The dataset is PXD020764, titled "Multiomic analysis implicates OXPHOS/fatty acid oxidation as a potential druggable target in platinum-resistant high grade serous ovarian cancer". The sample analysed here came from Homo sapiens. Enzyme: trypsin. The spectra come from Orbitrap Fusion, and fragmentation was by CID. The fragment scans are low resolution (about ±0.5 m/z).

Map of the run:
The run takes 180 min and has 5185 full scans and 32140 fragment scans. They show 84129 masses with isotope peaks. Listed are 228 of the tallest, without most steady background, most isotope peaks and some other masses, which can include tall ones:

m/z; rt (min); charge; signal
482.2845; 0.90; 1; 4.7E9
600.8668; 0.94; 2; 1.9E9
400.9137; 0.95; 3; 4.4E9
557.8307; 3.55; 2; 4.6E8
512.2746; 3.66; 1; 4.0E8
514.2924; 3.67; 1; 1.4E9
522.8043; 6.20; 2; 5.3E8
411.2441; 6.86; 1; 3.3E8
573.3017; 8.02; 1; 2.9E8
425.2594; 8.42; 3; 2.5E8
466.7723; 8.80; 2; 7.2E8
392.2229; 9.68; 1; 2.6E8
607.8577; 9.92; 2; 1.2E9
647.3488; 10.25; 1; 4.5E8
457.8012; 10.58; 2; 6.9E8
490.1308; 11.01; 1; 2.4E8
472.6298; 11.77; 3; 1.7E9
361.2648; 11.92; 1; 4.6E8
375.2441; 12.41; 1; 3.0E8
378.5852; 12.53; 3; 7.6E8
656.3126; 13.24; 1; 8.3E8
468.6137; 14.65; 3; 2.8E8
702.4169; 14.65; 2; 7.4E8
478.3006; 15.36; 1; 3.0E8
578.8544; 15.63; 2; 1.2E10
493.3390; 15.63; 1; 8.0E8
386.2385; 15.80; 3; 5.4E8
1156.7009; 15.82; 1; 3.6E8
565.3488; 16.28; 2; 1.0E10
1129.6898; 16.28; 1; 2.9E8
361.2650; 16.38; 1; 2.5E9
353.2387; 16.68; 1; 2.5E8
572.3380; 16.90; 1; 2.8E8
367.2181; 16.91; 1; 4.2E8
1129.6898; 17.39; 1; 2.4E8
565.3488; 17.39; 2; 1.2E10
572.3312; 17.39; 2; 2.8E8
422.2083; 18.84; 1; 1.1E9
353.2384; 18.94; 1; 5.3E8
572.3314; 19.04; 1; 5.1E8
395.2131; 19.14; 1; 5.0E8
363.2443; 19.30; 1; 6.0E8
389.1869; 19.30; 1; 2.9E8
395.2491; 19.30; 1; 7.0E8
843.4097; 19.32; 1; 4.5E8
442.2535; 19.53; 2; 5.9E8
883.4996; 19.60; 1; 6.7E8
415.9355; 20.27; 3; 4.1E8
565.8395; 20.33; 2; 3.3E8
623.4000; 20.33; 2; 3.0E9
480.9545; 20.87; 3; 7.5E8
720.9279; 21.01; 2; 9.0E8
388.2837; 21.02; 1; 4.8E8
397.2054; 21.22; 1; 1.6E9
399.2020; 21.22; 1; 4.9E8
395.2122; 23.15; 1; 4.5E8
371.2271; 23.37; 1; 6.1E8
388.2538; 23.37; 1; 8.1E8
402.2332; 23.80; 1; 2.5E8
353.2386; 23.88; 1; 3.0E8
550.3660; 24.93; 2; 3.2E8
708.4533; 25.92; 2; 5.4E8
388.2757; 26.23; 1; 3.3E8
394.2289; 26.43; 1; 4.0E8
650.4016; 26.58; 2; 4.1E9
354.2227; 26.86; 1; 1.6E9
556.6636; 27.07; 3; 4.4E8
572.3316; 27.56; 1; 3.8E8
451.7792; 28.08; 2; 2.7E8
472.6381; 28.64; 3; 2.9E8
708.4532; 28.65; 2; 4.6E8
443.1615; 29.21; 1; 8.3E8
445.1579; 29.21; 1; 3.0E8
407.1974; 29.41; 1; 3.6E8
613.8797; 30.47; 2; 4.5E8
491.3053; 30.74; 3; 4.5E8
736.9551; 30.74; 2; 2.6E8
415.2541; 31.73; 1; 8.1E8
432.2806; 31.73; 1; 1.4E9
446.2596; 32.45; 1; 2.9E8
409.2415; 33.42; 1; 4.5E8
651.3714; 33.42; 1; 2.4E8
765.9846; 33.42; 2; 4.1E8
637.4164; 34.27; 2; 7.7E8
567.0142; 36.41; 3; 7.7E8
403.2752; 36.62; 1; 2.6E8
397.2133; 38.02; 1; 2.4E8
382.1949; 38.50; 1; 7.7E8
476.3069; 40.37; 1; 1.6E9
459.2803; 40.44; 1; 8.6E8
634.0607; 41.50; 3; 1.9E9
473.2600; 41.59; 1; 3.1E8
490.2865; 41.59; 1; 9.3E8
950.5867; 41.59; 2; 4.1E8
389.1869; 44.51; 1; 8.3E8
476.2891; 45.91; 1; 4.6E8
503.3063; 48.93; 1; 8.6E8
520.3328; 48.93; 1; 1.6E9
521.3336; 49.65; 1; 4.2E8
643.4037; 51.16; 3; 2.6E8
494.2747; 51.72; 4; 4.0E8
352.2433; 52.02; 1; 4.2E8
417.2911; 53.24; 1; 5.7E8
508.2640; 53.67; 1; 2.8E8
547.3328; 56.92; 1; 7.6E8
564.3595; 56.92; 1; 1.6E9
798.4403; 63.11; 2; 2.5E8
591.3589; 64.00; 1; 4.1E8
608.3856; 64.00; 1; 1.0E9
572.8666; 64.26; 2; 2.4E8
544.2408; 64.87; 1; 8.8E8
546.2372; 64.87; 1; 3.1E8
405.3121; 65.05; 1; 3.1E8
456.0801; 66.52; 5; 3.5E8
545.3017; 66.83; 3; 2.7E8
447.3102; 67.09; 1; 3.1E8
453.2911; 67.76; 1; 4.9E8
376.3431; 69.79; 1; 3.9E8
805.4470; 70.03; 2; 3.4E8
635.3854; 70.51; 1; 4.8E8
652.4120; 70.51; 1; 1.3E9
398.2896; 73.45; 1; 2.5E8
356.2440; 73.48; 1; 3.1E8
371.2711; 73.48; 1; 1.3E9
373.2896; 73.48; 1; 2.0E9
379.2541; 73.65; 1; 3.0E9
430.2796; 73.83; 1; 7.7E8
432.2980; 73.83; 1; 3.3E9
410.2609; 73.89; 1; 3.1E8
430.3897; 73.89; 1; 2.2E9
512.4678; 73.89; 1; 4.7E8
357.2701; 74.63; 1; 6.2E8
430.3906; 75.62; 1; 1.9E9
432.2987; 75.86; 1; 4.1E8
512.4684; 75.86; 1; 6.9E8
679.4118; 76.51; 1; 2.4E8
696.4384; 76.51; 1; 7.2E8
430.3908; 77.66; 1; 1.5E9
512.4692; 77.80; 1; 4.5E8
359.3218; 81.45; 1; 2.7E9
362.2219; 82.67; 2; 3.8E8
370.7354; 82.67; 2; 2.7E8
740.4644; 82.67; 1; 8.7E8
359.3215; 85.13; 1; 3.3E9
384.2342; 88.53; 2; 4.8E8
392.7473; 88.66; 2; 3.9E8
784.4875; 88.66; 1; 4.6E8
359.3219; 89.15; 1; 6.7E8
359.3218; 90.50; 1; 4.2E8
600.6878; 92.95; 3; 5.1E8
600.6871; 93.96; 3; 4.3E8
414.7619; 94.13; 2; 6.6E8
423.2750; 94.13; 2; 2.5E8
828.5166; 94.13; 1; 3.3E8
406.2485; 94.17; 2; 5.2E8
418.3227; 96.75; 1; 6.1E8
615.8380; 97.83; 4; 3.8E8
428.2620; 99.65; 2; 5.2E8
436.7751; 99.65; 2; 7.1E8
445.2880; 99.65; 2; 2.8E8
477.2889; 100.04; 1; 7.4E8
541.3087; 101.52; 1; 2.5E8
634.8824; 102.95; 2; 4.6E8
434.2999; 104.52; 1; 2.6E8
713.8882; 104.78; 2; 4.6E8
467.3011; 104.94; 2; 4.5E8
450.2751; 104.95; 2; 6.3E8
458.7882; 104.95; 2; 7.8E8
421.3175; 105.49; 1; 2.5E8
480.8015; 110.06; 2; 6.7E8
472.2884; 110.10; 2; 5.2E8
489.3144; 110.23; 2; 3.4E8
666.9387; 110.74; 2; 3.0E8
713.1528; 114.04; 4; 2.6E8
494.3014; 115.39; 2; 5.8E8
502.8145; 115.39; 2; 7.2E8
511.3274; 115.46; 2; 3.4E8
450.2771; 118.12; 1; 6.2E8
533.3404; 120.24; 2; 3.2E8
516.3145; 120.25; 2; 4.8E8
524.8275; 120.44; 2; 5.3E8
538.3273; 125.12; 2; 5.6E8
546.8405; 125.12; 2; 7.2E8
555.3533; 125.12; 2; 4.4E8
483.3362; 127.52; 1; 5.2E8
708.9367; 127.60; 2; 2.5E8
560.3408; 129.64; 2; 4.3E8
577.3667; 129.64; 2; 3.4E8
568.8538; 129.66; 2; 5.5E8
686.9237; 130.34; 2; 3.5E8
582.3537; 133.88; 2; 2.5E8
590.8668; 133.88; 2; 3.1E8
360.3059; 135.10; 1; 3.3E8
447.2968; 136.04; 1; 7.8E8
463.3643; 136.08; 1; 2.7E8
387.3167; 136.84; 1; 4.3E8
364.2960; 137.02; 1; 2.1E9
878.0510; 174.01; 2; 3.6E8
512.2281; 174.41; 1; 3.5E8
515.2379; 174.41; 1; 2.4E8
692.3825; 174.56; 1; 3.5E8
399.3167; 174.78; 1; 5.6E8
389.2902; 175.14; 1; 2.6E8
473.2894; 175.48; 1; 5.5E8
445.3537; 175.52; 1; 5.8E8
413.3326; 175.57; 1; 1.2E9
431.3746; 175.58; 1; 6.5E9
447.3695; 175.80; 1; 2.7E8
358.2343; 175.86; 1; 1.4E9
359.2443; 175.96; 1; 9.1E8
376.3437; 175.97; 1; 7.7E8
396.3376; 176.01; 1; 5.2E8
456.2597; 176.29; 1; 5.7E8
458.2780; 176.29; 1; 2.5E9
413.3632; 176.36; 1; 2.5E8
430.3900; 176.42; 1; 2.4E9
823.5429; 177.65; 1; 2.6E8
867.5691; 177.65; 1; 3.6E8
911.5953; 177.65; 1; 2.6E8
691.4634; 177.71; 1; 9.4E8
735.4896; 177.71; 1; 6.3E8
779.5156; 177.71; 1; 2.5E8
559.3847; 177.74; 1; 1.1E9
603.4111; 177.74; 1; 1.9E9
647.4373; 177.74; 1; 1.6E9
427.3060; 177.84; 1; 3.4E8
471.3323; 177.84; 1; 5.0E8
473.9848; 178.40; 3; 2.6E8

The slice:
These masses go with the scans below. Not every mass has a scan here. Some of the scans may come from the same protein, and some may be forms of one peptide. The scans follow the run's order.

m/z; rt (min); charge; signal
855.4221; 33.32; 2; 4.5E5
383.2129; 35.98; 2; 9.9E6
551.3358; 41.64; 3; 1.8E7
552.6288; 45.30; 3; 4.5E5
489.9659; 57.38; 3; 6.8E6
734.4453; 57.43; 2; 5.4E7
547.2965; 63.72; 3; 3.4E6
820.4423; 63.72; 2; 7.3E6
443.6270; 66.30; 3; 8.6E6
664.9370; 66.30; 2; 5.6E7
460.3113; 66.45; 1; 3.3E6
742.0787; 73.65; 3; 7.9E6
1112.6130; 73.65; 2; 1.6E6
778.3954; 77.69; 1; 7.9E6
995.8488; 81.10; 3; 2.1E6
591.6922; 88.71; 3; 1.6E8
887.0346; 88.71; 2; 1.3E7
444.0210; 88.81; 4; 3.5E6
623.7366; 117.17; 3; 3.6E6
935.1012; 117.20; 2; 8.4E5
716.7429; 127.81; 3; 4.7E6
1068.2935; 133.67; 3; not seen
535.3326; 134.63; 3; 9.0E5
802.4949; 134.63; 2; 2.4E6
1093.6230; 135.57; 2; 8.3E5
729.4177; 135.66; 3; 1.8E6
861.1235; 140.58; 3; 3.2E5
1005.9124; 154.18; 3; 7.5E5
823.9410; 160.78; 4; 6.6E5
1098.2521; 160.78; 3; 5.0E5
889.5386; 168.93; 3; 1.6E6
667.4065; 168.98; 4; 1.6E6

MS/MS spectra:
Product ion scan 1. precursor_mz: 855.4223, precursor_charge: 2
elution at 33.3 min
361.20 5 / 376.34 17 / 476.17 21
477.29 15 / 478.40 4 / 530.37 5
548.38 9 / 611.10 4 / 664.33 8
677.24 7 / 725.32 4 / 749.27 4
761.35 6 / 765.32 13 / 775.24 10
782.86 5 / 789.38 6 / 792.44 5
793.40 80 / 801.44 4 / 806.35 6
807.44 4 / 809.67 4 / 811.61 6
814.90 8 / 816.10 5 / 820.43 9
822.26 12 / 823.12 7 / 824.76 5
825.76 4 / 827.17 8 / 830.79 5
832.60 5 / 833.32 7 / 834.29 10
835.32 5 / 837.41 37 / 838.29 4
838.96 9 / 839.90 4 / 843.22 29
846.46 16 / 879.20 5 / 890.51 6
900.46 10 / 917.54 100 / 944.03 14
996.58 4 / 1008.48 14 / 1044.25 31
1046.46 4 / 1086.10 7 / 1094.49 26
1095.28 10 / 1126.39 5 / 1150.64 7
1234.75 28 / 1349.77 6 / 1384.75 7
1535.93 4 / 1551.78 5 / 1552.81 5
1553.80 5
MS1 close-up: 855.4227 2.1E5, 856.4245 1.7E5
Call: [TMT6plex]-MDSTEPPYSQK[Acetyl]R (secure)
Source protein: Elongation factor 1-alpha 1 (EEF1A1, P68104) (or a close relative)
Assignments: 820.43 is y6, 917.54 is y7, 1046.46 is y8, 1234.75 is y10, 1349.77 is y11, 361.20 is b1, 476.17 is b2, 664.33 is b4, 793.40 is b5, 890.51 is b6, 1150.64 is b8, 900.46 is y7-NH3, 775.24 is b5-H2O, 765.32 is a5, 846.46 is p-H2O++

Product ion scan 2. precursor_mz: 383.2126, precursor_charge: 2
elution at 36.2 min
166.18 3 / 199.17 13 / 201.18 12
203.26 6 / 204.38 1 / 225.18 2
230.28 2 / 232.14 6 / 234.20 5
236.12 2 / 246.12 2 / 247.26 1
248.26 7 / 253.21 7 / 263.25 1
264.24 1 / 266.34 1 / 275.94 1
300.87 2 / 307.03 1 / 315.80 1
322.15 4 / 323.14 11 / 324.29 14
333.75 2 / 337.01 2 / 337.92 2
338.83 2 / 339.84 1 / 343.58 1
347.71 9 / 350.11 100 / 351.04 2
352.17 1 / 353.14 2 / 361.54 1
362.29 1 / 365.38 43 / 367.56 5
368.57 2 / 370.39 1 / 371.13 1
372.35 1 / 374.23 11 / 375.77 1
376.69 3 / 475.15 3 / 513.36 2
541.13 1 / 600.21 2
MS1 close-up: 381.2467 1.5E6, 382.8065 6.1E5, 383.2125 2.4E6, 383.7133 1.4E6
Call: none found

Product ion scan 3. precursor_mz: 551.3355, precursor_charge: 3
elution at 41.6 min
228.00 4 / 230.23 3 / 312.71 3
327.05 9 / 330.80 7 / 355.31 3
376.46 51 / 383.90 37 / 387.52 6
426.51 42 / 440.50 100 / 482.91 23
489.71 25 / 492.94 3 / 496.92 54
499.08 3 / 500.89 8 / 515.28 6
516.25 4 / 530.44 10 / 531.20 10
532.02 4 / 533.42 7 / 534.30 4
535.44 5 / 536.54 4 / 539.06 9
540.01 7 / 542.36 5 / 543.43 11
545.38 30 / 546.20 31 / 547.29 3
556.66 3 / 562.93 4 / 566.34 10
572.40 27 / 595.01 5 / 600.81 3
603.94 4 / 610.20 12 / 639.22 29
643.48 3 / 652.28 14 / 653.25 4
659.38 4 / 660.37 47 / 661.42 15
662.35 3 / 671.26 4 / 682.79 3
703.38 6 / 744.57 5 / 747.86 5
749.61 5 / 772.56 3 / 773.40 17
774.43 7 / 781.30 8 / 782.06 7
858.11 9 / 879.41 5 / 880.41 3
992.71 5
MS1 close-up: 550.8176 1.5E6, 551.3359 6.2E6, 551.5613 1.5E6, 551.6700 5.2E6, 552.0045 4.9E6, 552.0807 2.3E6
Call: [TMT6plex]-EGVHGGLINK[Acetyl]K[TMT6plex] (secure)
Source protein: Profilin-1 (PFN1, P07737)
Assignments: 546.20 is y2, 660.37 is y3, 773.40 is y4, 500.89 is y7++, 515.28 is b3, 652.28 is b4, 327.05 is b4++, 355.31 is b5++, 383.90 is b6++, 879.41 is b7, 440.50 is b7++, 496.92 is b8++, 426.51 is b10+++, 547.29 is y2 isotope, 653.25 is b4 isotope, 661.42 is y3 isotope, 774.43 is y4 isotope, 880.41 is b7 isotope

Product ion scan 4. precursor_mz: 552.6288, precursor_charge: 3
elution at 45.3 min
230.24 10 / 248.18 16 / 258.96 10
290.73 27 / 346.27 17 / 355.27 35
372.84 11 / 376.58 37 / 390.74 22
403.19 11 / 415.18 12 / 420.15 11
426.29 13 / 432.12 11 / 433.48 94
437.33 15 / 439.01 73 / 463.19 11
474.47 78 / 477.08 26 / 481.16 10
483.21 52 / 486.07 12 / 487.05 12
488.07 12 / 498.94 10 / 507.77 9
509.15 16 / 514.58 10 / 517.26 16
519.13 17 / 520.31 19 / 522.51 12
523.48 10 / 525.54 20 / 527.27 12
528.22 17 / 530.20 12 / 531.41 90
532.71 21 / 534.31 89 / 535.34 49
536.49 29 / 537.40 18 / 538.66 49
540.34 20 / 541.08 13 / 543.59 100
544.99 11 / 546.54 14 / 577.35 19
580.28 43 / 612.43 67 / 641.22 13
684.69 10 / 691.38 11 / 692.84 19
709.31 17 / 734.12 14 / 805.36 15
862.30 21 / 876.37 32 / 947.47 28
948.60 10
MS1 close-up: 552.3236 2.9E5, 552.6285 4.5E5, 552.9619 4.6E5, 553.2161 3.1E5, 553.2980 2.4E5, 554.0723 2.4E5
Call: [TMT6plex]-FEK[Acetyl]EAAEM[Oxidation]GK[TMT6plex] (secure)
Source protein: Elongation factor 1-alpha 1 (EEF1A1, P68104) (or a close relative)
Assignments: 433.48 is y2, 580.28 is y3, 709.31 is y4, 355.27 is y4++, 390.74 is y5++, 426.29 is y6++, 805.36 is b4, 403.19 is b4++, 876.37 is b5, 439.01 is b5++, 947.47 is b6, 474.47 is b6++, 538.66 is b7++, 612.43 is b8++, 691.38 is y4-H2O, 948.60 is b6 isotope

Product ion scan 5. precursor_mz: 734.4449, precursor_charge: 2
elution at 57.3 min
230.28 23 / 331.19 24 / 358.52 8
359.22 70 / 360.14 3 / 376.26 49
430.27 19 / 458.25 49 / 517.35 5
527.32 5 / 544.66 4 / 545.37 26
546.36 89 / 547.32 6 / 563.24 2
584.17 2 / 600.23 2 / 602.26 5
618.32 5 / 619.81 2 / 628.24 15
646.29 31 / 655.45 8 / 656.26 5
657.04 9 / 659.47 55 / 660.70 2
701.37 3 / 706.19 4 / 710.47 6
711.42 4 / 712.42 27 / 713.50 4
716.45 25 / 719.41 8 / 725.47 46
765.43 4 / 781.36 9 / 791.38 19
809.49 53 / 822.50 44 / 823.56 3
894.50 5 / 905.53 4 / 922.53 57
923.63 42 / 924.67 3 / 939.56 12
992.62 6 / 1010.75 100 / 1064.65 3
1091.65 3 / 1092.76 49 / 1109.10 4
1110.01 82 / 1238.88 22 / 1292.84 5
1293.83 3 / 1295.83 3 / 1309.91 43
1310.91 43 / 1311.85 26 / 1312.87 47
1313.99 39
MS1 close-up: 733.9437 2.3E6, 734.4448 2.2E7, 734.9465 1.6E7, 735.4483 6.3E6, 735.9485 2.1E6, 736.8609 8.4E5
Call: [TMT6plex]-EVSTYIK[Acetyl]K[TMT6plex] (secure)
Source protein: Elongation factor 1-alpha 1 (EEF1A1, P68104) (or a close relative)
Assignments: 376.26 is y1, 546.36 is y2, 659.47 is y3, 822.50 is y4, 923.63 is y5, 1010.75 is y6, 359.22 is b1, 458.25 is b2, 545.37 is b3, 646.29 is b4, 809.49 is b5, 922.53 is b6, 1092.76 is b7, 992.62 is y6-H2O, 1091.65 is y7-H2O, 527.32 is b3-H2O, 628.24 is b4-H2O, 791.38 is b5-H2O, 331.19 is a1, 430.27 is a2, 517.35 is a3, 618.32 is a4, 781.36 is a5, 894.50 is a6, 1064.65 is a7, 725.47 is p-H2O++, 360.14 is b1 isotope, 547.32 is y2 isotope, 823.56 is y4 isotope, 924.67 is y5 isotope

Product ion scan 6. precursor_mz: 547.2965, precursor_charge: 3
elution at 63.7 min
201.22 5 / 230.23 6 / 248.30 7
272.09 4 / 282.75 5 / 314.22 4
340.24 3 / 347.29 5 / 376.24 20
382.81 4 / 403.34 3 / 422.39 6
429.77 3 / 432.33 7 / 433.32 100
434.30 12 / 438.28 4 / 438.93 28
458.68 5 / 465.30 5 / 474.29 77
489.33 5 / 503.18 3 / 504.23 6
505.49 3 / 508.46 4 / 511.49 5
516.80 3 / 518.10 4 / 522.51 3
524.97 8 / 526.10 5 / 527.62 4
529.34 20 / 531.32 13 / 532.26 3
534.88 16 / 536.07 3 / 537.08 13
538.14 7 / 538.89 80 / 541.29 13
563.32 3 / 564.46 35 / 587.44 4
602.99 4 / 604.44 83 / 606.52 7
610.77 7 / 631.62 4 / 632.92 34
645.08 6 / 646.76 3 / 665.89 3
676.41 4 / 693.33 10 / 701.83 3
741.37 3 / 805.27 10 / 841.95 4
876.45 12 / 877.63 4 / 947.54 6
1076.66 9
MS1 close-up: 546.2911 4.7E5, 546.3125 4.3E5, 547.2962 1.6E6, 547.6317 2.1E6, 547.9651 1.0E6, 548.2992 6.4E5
Compared with scan 4, the neutral mass is about 16.00 Da lighter. Shared peaks include scan 4's b4, b5, b5++, b6, b6++, b7++ and y2. Shifted by that mass, divided by the ion's charge: scan 4's b8++ to 604.44, y3 to 564.46, y4 to 693.33, y5++ to 382.81.
Call: [TMT6plex]-FEK[Acetyl]EAAEMGK[TMT6plex] (secure)
Source protein: Elongation factor 1-alpha 1 (EEF1A1, P68104) (or a close relative)
Assignments: 376.24 is y1, 433.32 is y2, 564.46 is y3, 693.33 is y4, 382.81 is y5++, 676.41 is b3, 805.27 is b4, 876.45 is b5, 438.93 is b5++, 947.54 is b6, 474.29 is b6++, 1076.66 is b7, 538.89 is b7++, 604.44 is b8++, 632.92 is b9++, 541.29 is p-H2O+++, 434.30 is y2 isotope, 877.63 is b5 isotope

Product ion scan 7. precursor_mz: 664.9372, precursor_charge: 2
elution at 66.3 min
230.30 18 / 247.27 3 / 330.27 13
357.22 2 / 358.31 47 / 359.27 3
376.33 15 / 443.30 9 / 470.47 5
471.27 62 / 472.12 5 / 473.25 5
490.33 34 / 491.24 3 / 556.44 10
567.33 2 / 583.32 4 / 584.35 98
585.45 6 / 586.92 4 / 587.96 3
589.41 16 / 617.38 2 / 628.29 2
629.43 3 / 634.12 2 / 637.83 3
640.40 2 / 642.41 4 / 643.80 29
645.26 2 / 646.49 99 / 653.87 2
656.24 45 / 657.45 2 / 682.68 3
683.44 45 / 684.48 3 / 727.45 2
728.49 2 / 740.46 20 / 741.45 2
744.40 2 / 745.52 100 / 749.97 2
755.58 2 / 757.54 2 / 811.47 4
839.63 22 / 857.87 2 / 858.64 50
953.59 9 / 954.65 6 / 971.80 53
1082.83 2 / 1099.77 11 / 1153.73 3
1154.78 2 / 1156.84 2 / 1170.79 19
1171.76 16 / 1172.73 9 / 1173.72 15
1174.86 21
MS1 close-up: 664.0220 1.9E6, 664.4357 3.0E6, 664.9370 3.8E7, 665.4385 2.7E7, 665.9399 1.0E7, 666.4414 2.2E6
Call: [TMT6plex]-QLIVGVNK[TMT6plex] (secure)
Source protein: Elongation factor 1-alpha 1 (EEF1A1, P68104) (or a close relative)
Assignments: 376.33 is y1, 490.33 is y2, 589.41 is y3, 646.49 is y4, 745.52 is y5, 858.64 is y6, 971.80 is y7, 471.27 is b2, 584.35 is b3, 683.44 is b4, 740.46 is b5, 839.63 is b6, 953.59 is b7, 473.25 is y2-NH3, 629.43 is y4-NH3, 727.45 is y5-H2O, 330.27 is a1, 443.30 is a2, 556.44 is a3, 358.31 is b1 or y1-H2O, 656.24 is p-H2O++, 472.12 is b2 isotope, 491.24 is y2 isotope, 585.45 is b3 isotope, 684.48 is b4 isotope, 741.45 is b5 isotope

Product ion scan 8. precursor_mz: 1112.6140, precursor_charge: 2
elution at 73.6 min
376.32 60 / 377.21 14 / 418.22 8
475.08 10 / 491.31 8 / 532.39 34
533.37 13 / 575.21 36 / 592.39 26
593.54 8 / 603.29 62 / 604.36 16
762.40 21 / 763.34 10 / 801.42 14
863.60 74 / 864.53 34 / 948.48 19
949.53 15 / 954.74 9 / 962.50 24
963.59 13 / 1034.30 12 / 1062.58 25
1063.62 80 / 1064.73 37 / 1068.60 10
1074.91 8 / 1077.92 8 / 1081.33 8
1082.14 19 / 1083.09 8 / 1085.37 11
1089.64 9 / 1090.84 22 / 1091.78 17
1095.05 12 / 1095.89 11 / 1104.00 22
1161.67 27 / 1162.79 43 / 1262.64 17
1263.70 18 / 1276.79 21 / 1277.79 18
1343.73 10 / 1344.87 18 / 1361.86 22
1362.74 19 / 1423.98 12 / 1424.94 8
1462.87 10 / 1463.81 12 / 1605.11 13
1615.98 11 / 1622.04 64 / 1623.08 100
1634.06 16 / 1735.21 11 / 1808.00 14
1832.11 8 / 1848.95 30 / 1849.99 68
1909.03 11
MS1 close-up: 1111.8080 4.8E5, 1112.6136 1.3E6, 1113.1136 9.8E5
Call: [TMT6plex]-STGGAPTFNVTVTK[Acetyl]TDK[TMT6plex] (secure)
Source protein: Profilin-1 (PFN1, P07737)
Assignments: 376.32 is y1, 491.31 is y2, 592.39 is y3, 762.40 is y4, 863.60 is y5, 962.50 is y6, 1063.62 is y7, 1162.79 is y8, 1276.79 is y9, 1423.98 is y10, 1622.04 is y12, 954.74 is y16++, 418.22 is b2, 475.08 is b3, 532.39 is b4, 603.29 is b5, 801.42 is b7, 948.48 is b8, 1062.58 is b9, 1161.67 is b10, 1262.64 is b11, 1361.86 is b12, 1462.87 is b13, 1848.95 is b16, 1343.73 is b12-H2O, 1344.87 is b12-NH3, 1615.98 is b14-NH3, 1832.11 is b16-NH3, 377.21 is y1 isotope, 533.37 is b4 isotope, 593.54 is y3 isotope, 604.36 is b5 isotope, 763.34 is y4 isotope, 864.53 is y5 isotope, 963.59 is y6 isotope, 1064.73 is y7 isotope, 1277.79 is y9 isotope, 1362.74 is b12 isotope, 1424.94 is y10 isotope

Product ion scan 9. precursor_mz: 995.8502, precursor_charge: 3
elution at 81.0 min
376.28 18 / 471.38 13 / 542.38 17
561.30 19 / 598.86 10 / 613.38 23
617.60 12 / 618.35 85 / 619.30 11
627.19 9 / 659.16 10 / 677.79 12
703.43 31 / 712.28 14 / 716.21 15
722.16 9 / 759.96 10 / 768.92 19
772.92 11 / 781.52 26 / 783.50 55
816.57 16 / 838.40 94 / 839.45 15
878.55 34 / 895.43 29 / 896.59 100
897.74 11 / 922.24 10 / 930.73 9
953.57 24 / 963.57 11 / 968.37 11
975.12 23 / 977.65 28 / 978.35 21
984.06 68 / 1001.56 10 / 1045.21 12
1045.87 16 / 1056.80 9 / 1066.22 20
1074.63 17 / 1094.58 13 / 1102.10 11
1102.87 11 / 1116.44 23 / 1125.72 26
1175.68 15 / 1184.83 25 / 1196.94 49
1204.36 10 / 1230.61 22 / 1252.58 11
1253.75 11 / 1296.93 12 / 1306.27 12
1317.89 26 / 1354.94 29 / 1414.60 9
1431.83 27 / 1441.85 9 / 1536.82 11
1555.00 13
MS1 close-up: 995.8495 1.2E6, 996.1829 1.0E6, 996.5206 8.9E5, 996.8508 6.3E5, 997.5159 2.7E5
Call: [TMT6plex]-QIAAK[Acetyl]IGGDAGTSLNSNDYGYGGQK[TMT6plex] (secure)
Source protein: Far upstream element-binding protein 1 (FUBP1, Q96AE4)
Assignments: 376.28 is y1, 561.30 is y3, 618.35 is y4, 781.52 is y5, 838.40 is y6, 1001.56 is y7, 1116.44 is y8, 1230.61 is y9, 1431.83 is y11, 772.92 is y12++, 816.57 is y13++, 895.43 is y15++, 1045.87 is y19++, 1102.10 is y20++, 471.38 is b2, 542.38 is b3, 613.38 is b4, 783.50 is b5, 896.59 is b6, 953.57 is b7, 1125.72 is b9, 1196.94 is b10, 598.86 is b10++, 1354.94 is b12, 677.79 is b12++, 1441.85 is b13, 1555.00 is b14, 878.55 is b16++, 1074.63 is b19++, 1184.83 is b21++, 1414.60 is y11-NH3, 1536.82 is b14-H2O, 768.92 is b14-H2O++, 984.06 is b18-H2O++, 1175.68 is b21-H2O++, 619.30 is y4 isotope, 839.45 is y6 isotope, 897.74 is b6 isotope

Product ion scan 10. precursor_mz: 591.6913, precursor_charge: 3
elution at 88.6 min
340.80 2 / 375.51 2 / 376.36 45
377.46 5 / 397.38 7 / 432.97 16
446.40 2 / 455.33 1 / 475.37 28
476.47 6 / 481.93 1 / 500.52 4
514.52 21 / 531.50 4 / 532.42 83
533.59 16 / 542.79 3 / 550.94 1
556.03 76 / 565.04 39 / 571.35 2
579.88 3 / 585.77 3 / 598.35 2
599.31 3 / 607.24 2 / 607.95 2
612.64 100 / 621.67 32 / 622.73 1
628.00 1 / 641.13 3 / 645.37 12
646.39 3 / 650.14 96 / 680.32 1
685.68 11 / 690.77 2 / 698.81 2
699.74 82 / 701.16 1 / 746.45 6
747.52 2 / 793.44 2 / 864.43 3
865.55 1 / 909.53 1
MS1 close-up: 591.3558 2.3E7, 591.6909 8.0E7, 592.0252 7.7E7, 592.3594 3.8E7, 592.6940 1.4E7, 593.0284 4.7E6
Call: [TMT6plex]-EHALLAYTLGVK[TMT6plex] (probable)
Source protein: Elongation factor 1-alpha 1 (EEF1A1, P68104) (or a close relative)
Assignments: 376.36 is y1, 475.37 is y2, 532.42 is y3, 645.37 is y4, 746.45 is y5, 340.80 is b4++, 397.38 is b5++, 864.43 is b6, 432.97 is b6++, 514.52 is b7++, 565.04 is b8++, 621.67 is b9++, 650.14 is b10++, 699.74 is b11++, 556.03 is b8-H2O++, 612.64 is b9-H2O++, 585.77 is p-H2O+++, 377.46 is y1 isotope, 476.47 is y2 isotope, 533.59 is y3 isotope, 646.39 is y4 isotope, 747.52 is y5 isotope, 865.55 is b6 isotope

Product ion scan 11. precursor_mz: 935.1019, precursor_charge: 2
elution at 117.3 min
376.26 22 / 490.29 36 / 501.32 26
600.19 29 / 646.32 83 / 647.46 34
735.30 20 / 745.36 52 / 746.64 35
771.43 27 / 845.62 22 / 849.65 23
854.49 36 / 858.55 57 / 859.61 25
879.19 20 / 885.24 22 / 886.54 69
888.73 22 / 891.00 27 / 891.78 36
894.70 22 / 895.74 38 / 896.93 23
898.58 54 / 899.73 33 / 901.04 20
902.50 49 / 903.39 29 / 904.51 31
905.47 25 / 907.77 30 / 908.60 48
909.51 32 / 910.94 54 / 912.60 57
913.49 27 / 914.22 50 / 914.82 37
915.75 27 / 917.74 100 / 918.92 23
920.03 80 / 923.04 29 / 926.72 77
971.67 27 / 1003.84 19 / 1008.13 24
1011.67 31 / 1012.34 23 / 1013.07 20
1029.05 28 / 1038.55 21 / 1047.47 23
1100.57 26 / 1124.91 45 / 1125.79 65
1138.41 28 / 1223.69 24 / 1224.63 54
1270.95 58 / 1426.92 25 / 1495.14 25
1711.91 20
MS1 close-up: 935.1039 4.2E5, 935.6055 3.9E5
Relative to scan 7, the neutral mass is about 540.33 Da heavier. The peaks in common include scan 7's y1, y2, y4, y5, y6 and y7. Moved by the same mass: that scan's b2 to 1011.67 (b7 here), b3 to 1124.91 (b8 here), b4 to 1223.69 (b9 here).
Call: [TMT6plex]-TLGVK[Acetyl]QLIVGVNK[TMT6plex] (secure)
Source protein: Elongation factor 1-alpha 1 (EEF1A1, P68104) (or a close relative)
Assignments: 376.26 is y1, 490.29 is y2, 646.32 is y4, 745.36 is y5, 858.55 is y6, 971.67 is y7, 501.32 is b3, 600.19 is b4, 898.58 is b6, 1011.67 is b7, 1124.91 is b8, 1223.69 is b9, 647.46 is y4 isotope, 859.61 is y6 isotope, 899.73 is b6 isotope

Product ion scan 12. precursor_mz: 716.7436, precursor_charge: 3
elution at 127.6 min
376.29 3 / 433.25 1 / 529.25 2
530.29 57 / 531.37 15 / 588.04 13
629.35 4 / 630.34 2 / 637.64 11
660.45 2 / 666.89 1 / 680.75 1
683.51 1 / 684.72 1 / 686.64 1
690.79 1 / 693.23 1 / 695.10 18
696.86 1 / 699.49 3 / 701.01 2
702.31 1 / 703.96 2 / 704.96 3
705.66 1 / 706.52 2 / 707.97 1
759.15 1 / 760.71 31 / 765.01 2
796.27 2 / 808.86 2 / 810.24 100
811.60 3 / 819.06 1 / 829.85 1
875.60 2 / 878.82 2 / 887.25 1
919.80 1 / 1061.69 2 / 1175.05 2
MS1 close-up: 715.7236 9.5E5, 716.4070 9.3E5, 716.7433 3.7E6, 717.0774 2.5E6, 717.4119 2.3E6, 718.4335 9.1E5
Call: [TMT6plex]-FLK[Acetyl]SGDAAIVDMVPGK[TMT6plex] (secure)
Source protein: Elongation factor 1-alpha 1 (EEF1A1, P68104) (or a close relative)
Assignments: 376.29 is y1, 530.29 is y3, 629.35 is y4, 588.04 is b9++, 637.64 is b10++, 695.10 is b11++, 810.24 is b13++, 760.71 is b12++ or y5, 630.34 is y4 isotope

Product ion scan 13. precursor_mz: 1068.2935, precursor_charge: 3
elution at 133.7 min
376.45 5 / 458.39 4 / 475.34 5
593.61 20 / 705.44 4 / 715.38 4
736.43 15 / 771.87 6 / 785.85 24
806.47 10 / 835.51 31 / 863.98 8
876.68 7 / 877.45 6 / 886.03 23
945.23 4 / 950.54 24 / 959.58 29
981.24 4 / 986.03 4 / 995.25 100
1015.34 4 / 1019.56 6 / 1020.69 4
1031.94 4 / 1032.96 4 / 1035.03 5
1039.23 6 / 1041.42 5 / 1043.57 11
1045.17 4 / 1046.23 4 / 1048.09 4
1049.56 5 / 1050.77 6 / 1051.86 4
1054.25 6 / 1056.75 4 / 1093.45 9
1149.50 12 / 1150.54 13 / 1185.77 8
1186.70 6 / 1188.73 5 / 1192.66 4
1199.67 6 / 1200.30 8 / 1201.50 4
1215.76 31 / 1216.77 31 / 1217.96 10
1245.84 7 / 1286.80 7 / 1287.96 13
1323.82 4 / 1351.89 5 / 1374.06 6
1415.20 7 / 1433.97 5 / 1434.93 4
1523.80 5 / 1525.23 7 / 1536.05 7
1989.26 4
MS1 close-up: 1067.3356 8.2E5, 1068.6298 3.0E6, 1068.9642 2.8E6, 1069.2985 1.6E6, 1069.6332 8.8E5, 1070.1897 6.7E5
Call: [TMT6plex]-VETGVLK[TMT6plex]PGMVVTFAPVNVTTEVK[TMT6plex] (secure)
Source protein: Elongation factor 1-alpha 1 (EEF1A1, P68104) (or a close relative)
Assignments: 376.45 is y1, 475.34 is y2, 705.44 is y4, 806.47 is y5, 1019.56 is y7, 1215.76 is y9, 1286.80 is y10, 1433.97 is y11, 715.38 is b5, 1185.77 is b7, 593.61 is b7++, 736.43 is b10++, 785.85 is b11++, 835.51 is b12++, 886.03 is b13++, 1043.57 is b16++, 1149.50 is b18++, 950.54 is b14-NH3++ or b14-H2O++, 1020.69 is y7 isotope, 1186.70 is b7 isotope, 1434.93 is y11 isotope

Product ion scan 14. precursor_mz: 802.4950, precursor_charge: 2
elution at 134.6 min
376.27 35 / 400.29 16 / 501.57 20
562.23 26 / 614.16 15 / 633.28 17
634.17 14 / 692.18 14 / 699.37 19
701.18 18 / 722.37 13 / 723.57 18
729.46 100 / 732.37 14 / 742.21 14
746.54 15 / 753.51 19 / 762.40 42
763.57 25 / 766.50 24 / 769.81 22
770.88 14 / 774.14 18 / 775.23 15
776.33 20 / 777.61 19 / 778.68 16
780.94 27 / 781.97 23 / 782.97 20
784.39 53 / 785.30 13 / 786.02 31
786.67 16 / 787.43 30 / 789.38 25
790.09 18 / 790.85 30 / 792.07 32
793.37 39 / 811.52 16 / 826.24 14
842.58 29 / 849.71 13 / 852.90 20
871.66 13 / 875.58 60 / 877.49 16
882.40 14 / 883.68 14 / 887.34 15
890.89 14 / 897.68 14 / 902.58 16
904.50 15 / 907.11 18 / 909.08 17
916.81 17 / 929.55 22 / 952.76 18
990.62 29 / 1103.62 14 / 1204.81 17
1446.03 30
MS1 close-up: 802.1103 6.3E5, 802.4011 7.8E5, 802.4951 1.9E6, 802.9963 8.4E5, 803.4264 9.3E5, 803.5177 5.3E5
Call: [TMT6plex]-GITIDISLWK[TMT6plex] (secure)
Source protein: Elongation factor 1-alpha 1 (EEF1A1, P68104) (or a close relative)
Assignments: 376.27 is y1, 562.23 is y2, 762.40 is y4, 875.58 is y5, 990.62 is y6, 1103.62 is y7, 1204.81 is y8, 400.29 is b2, 729.46 is b5, 842.58 is b6, 929.55 is b7, 793.37 is p-H2O++, 763.57 is y4 isotope

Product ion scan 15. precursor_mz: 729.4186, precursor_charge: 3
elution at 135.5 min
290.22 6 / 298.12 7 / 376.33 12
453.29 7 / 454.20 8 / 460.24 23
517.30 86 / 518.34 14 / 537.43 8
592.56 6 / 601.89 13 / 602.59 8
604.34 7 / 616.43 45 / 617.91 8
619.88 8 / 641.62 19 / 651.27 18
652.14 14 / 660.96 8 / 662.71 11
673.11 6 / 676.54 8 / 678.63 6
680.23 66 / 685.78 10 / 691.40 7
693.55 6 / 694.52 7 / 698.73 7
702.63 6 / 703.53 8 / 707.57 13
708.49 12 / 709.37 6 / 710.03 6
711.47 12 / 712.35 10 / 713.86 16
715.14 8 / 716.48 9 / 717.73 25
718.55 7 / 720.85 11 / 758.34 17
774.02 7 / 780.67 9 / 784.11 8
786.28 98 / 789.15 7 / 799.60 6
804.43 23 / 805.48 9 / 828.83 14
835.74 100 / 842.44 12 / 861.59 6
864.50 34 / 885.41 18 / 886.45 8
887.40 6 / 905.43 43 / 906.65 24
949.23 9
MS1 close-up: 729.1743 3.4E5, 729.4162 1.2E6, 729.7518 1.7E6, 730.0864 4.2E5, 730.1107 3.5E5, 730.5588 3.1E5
Call: [TMT6plex]-TFVNITPAEVGVLVGK[Acetyl]DR (secure)
Source protein: Profilin-1 (PFN1, P07737)
Assignments: 290.22 is y2, 460.24 is y3, 517.30 is y4, 616.43 is y5, 885.41 is y8, 641.62 is y12++, 691.40 is b4, 804.43 is b5, 905.43 is b6, 601.89 is b9++, 651.27 is b10++, 680.23 is b11++, 786.28 is b13++, 835.74 is b14++, 864.50 is b15++, 949.23 is b16++, 711.47 is y6-H2O, 537.43 is y15+++ or b8++, 518.34 is y4 isotope, 886.45 is y8 isotope

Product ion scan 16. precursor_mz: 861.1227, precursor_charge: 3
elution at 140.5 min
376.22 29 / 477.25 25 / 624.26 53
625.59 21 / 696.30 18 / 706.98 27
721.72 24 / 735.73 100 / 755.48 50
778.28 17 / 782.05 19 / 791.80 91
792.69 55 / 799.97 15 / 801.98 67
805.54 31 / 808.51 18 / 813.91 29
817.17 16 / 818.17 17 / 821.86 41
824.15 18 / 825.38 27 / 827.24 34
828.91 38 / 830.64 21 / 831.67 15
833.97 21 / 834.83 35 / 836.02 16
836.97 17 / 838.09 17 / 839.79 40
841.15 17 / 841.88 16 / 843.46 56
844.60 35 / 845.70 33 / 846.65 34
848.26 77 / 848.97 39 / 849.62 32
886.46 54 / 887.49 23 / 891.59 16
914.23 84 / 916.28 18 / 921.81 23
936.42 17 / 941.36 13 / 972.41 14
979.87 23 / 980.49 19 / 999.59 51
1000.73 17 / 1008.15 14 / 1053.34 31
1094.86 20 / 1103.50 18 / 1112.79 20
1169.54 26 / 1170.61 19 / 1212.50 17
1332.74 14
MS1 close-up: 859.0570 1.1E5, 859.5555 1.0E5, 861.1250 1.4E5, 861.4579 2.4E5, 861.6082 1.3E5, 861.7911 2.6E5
Call: [TMT6plex]-SLEGGGAGPVDYHLLMMFTK[TMT6plex] (secure)
Source protein: Xyloside xylosyltransferase 1 (XXYLT1, Q8NBI6)
Assignments: 376.22 is y1, 477.25 is y2, 624.26 is y3, 755.48 is y4, 886.46 is y5, 999.59 is y6, 706.98 is y9++, 813.91 is y11++, 1169.54 is b11, 1332.74 is b12, 735.73 is b13++, 791.80 is b14++, 848.26 is b15++, 914.23 is b16++, 1053.34 is b18++, 1103.50 is b19++, 887.49 is y5 isotope, 1000.73 is y6 isotope, 1170.61 is b11 isotope

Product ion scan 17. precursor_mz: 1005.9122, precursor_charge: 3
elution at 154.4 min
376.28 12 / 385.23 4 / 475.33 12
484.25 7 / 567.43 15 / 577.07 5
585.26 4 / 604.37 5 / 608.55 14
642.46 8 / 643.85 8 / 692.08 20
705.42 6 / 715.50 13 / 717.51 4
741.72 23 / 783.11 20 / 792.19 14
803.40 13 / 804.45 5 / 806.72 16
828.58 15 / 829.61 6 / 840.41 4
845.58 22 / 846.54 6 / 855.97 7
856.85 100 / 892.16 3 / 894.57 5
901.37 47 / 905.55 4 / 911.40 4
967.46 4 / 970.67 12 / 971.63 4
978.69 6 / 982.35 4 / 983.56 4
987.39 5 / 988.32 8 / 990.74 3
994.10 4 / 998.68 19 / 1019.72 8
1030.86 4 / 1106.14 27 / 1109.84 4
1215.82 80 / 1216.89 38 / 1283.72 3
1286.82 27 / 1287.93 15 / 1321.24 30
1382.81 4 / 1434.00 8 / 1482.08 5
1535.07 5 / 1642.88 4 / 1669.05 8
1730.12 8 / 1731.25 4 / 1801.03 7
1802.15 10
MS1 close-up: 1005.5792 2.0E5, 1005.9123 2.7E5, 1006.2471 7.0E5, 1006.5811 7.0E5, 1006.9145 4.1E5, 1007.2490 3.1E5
Compared with scan 13, the neutral mass is about 187.14 Da lighter. The peaks in common include scan 13's y1, y2, y4, y5, y7, y9, y10 and y11. Moved by the same mass, divided by the ion's charge: that scan's b7 to 998.68, b10++ to 642.46, b11++ to 692.08, b12++ to 741.72, b13++ to 792.19.
Call: [TMT6plex]-VETGVLK[Acetyl]PGMVVTFAPVNVTTEVK[TMT6plex] (secure)
Source protein: Elongation factor 1-alpha 1 (EEF1A1, P68104) (or a close relative)
Assignments: 376.28 is y1, 475.33 is y2, 604.37 is y3, 705.42 is y4, 806.72 is y5, 905.55 is y6, 1019.72 is y7, 1215.82 is y9, 608.55 is y9++, 1286.82 is y10, 643.85 is y10++, 1434.00 is y11, 717.51 is y11++, 1535.07 is y12, 715.50 is b5, 828.58 is b6, 998.68 is b7, 577.07 is b9++, 1283.72 is b10, 642.46 is b10++, 1382.81 is b11, 692.08 is b11++, 741.72 is b12++, 792.19 is b13++, 1730.12 is b14, 1801.03 is b15, 901.37 is b15++, 783.11 is b13-H2O++, 856.85 is b14-H2O++, 892.16 is b15-H2O++, 970.67 is a7, 829.61 is b6 isotope, 1216.89 is y9 isotope, 1287.93 is y10 isotope, 1731.25 is b14 isotope, 1802.15 is b15 isotope

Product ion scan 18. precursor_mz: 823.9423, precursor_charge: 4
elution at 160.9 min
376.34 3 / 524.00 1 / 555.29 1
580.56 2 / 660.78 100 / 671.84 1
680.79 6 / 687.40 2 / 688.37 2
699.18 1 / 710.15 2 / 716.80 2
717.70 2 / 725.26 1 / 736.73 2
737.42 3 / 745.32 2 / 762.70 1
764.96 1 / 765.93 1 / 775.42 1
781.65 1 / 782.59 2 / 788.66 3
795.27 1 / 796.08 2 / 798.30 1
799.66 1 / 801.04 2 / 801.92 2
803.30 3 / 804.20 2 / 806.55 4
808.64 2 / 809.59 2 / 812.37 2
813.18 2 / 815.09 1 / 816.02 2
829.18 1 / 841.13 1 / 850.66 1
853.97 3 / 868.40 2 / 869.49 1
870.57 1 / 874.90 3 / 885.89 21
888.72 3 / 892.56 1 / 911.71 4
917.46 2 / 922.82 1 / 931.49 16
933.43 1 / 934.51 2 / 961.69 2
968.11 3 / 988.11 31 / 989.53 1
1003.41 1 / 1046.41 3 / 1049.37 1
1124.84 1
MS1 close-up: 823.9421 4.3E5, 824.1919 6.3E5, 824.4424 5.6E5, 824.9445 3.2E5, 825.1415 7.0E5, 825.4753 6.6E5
Call: [TMT6plex]-DGNASGTTLLEALDC[Carbamidomethyl]ILPPTRPTDK[Acetyl]PLR (probable)
Source protein: Elongation factor 1-alpha 1 (EEF1A1, P68104) (or a close relative)
Assignments: 660.78 is y11++, 1046.41 is b9

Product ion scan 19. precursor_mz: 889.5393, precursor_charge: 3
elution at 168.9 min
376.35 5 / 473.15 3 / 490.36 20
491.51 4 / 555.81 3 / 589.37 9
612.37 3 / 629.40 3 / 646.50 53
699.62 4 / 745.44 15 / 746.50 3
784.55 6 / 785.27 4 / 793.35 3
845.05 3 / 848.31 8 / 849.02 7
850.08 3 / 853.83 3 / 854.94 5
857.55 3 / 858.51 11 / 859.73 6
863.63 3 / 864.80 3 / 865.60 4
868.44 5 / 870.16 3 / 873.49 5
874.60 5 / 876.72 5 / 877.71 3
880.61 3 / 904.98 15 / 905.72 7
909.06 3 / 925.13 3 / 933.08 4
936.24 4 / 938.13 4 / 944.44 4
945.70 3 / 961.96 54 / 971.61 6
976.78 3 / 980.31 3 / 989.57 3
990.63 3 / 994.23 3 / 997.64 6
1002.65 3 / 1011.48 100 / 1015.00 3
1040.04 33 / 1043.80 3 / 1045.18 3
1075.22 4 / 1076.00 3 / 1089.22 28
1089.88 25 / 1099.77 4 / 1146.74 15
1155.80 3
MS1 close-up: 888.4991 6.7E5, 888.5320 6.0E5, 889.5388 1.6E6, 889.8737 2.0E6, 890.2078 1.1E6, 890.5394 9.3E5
Relative to scan 11, this peptide measures about 797.41 Da heavier. The peaks in common include that scan's y1, y2, y4, y5, y6 and y7.
Call: [TMT6plex]-EHALLAYTLGVK[Acetyl]QLIVGVNK[TMT6plex] (secure)
Source protein: Elongation factor 1-alpha 1 (EEF1A1, P68104) (or a close relative)
Assignments: 376.35 is y1, 490.36 is y2, 589.37 is y3, 646.50 is y4, 745.44 is y5, 858.51 is y6, 971.61 is y7, 1099.77 is y8, 994.23 is y16++, 784.55 is b12++, 848.31 is b13++, 904.98 is b14++, 961.96 is b15++, 1011.48 is b16++, 1040.04 is b17++, 1089.22 is b18++, 629.40 is y4-NH3, 491.51 is y2 isotope, 746.50 is y5 isotope

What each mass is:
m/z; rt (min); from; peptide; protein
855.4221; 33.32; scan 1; [TMT6plex]-MDSTEPPYSQK[Acetyl]R; EEF1A1 (or a close relative)
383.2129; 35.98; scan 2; unassigned; -
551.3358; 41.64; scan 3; [TMT6plex]-EGVHGGLINK[Acetyl]K[TMT6plex]; PFN1
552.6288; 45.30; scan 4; [TMT6plex]-FEK[Acetyl]EAAEM[Oxidation]GK[TMT6plex]; EEF1A1 (or a close relative)
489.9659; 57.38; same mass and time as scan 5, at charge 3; [TMT6plex]-EVSTYIK[Acetyl]K[TMT6plex]; EEF1A1 (or a close relative)
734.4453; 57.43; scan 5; [TMT6plex]-EVSTYIK[Acetyl]K[TMT6plex]; EEF1A1 (or a close relative)
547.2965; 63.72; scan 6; [TMT6plex]-FEK[Acetyl]EAAEMGK[TMT6plex]; EEF1A1 (or a close relative)
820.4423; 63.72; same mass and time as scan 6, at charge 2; [TMT6plex]-FEK[Acetyl]EAAEMGK[TMT6plex]; EEF1A1 (or a close relative)
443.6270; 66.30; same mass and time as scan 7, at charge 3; [TMT6plex]-QLIVGVNK[TMT6plex]; EEF1A1 (or a close relative)
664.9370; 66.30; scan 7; [TMT6plex]-QLIVGVNK[TMT6plex]; EEF1A1 (or a close relative)
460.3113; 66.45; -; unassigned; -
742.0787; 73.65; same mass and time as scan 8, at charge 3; [TMT6plex]-STGGAPTFNVTVTK[Acetyl]TDK[TMT6plex]; PFN1
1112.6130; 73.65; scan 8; [TMT6plex]-STGGAPTFNVTVTK[Acetyl]TDK[TMT6plex]; PFN1
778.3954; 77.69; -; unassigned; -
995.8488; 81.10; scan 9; [TMT6plex]-QIAAK[Acetyl]IGGDAGTSLNSNDYGYGGQK[TMT6plex]; FUBP1
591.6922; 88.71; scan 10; [TMT6plex]-EHALLAYTLGVK[TMT6plex]; EEF1A1 (or a close relative)
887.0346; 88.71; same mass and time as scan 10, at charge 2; [TMT6plex]-EHALLAYTLGVK[TMT6plex]; EEF1A1 (or a close relative)
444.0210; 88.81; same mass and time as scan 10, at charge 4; [TMT6plex]-EHALLAYTLGVK[TMT6plex]; EEF1A1 (or a close relative)
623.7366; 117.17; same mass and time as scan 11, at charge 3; [TMT6plex]-TLGVK[Acetyl]QLIVGVNK[TMT6plex]; EEF1A1 (or a close relative)
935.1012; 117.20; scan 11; [TMT6plex]-TLGVK[Acetyl]QLIVGVNK[TMT6plex]; EEF1A1 (or a close relative)
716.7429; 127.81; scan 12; [TMT6plex]-FLK[Acetyl]SGDAAIVDMVPGK[TMT6plex]; EEF1A1 (or a close relative)
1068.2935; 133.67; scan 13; [TMT6plex]-VETGVLK[TMT6plex]PGMVVTFAPVNVTTEVK[TMT6plex]; EEF1A1 (or a close relative)
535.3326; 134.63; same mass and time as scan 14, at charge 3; [TMT6plex]-GITIDISLWK[TMT6plex]; EEF1A1 (or a close relative)
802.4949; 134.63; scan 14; [TMT6plex]-GITIDISLWK[TMT6plex]; EEF1A1 (or a close relative)
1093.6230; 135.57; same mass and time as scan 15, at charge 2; [TMT6plex]-TFVNITPAEVGVLVGK[Acetyl]DR; PFN1
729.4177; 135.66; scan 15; [TMT6plex]-TFVNITPAEVGVLVGK[Acetyl]DR; PFN1
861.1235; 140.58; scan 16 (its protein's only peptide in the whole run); [TMT6plex]-SLEGGGAGPVDYHLLMMFTK[TMT6plex]; XXYLT1 (rests on one peptide)
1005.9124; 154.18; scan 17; [TMT6plex]-VETGVLK[Acetyl]PGMVVTFAPVNVTTEVK[TMT6plex]; EEF1A1 (or a close relative)
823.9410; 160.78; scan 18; [TMT6plex]-DGNASGTTLLEALDC[Carbamidomethyl]ILPPTRPTDK[Acetyl]PLR; EEF1A1 (or a close relative)
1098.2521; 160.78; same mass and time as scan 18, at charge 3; [TMT6plex]-DGNASGTTLLEALDC[Carbamidomethyl]ILPPTRPTDK[Acetyl]PLR; EEF1A1 (or a close relative)
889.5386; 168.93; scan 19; [TMT6plex]-EHALLAYTLGVK[Acetyl]QLIVGVNK[TMT6plex]; EEF1A1 (or a close relative)
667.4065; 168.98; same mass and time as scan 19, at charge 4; [TMT6plex]-EHALLAYTLGVK[Acetyl]QLIVGVNK[TMT6plex]; EEF1A1 (or a close relative)

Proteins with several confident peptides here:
- Scans 1, 4, 5, 6, 7, 10, 11, 12, 13, 14, 17, 18 and 19: 11 peptides of Elongation factor 1-alpha 1 (EEF1A1, P68104). These scans cover residues 42-51, 70-79, 135-166, 173-180, 220-247, 267-290 and 393-408 of its 462 residues. Each could also come from a close relative.
- Scans 3, 8 and 15: 3 peptides of Profilin-1 (PFN1, P07737). These scans cover residues 39-56, 92-108 and 117-127 of its 140 residues.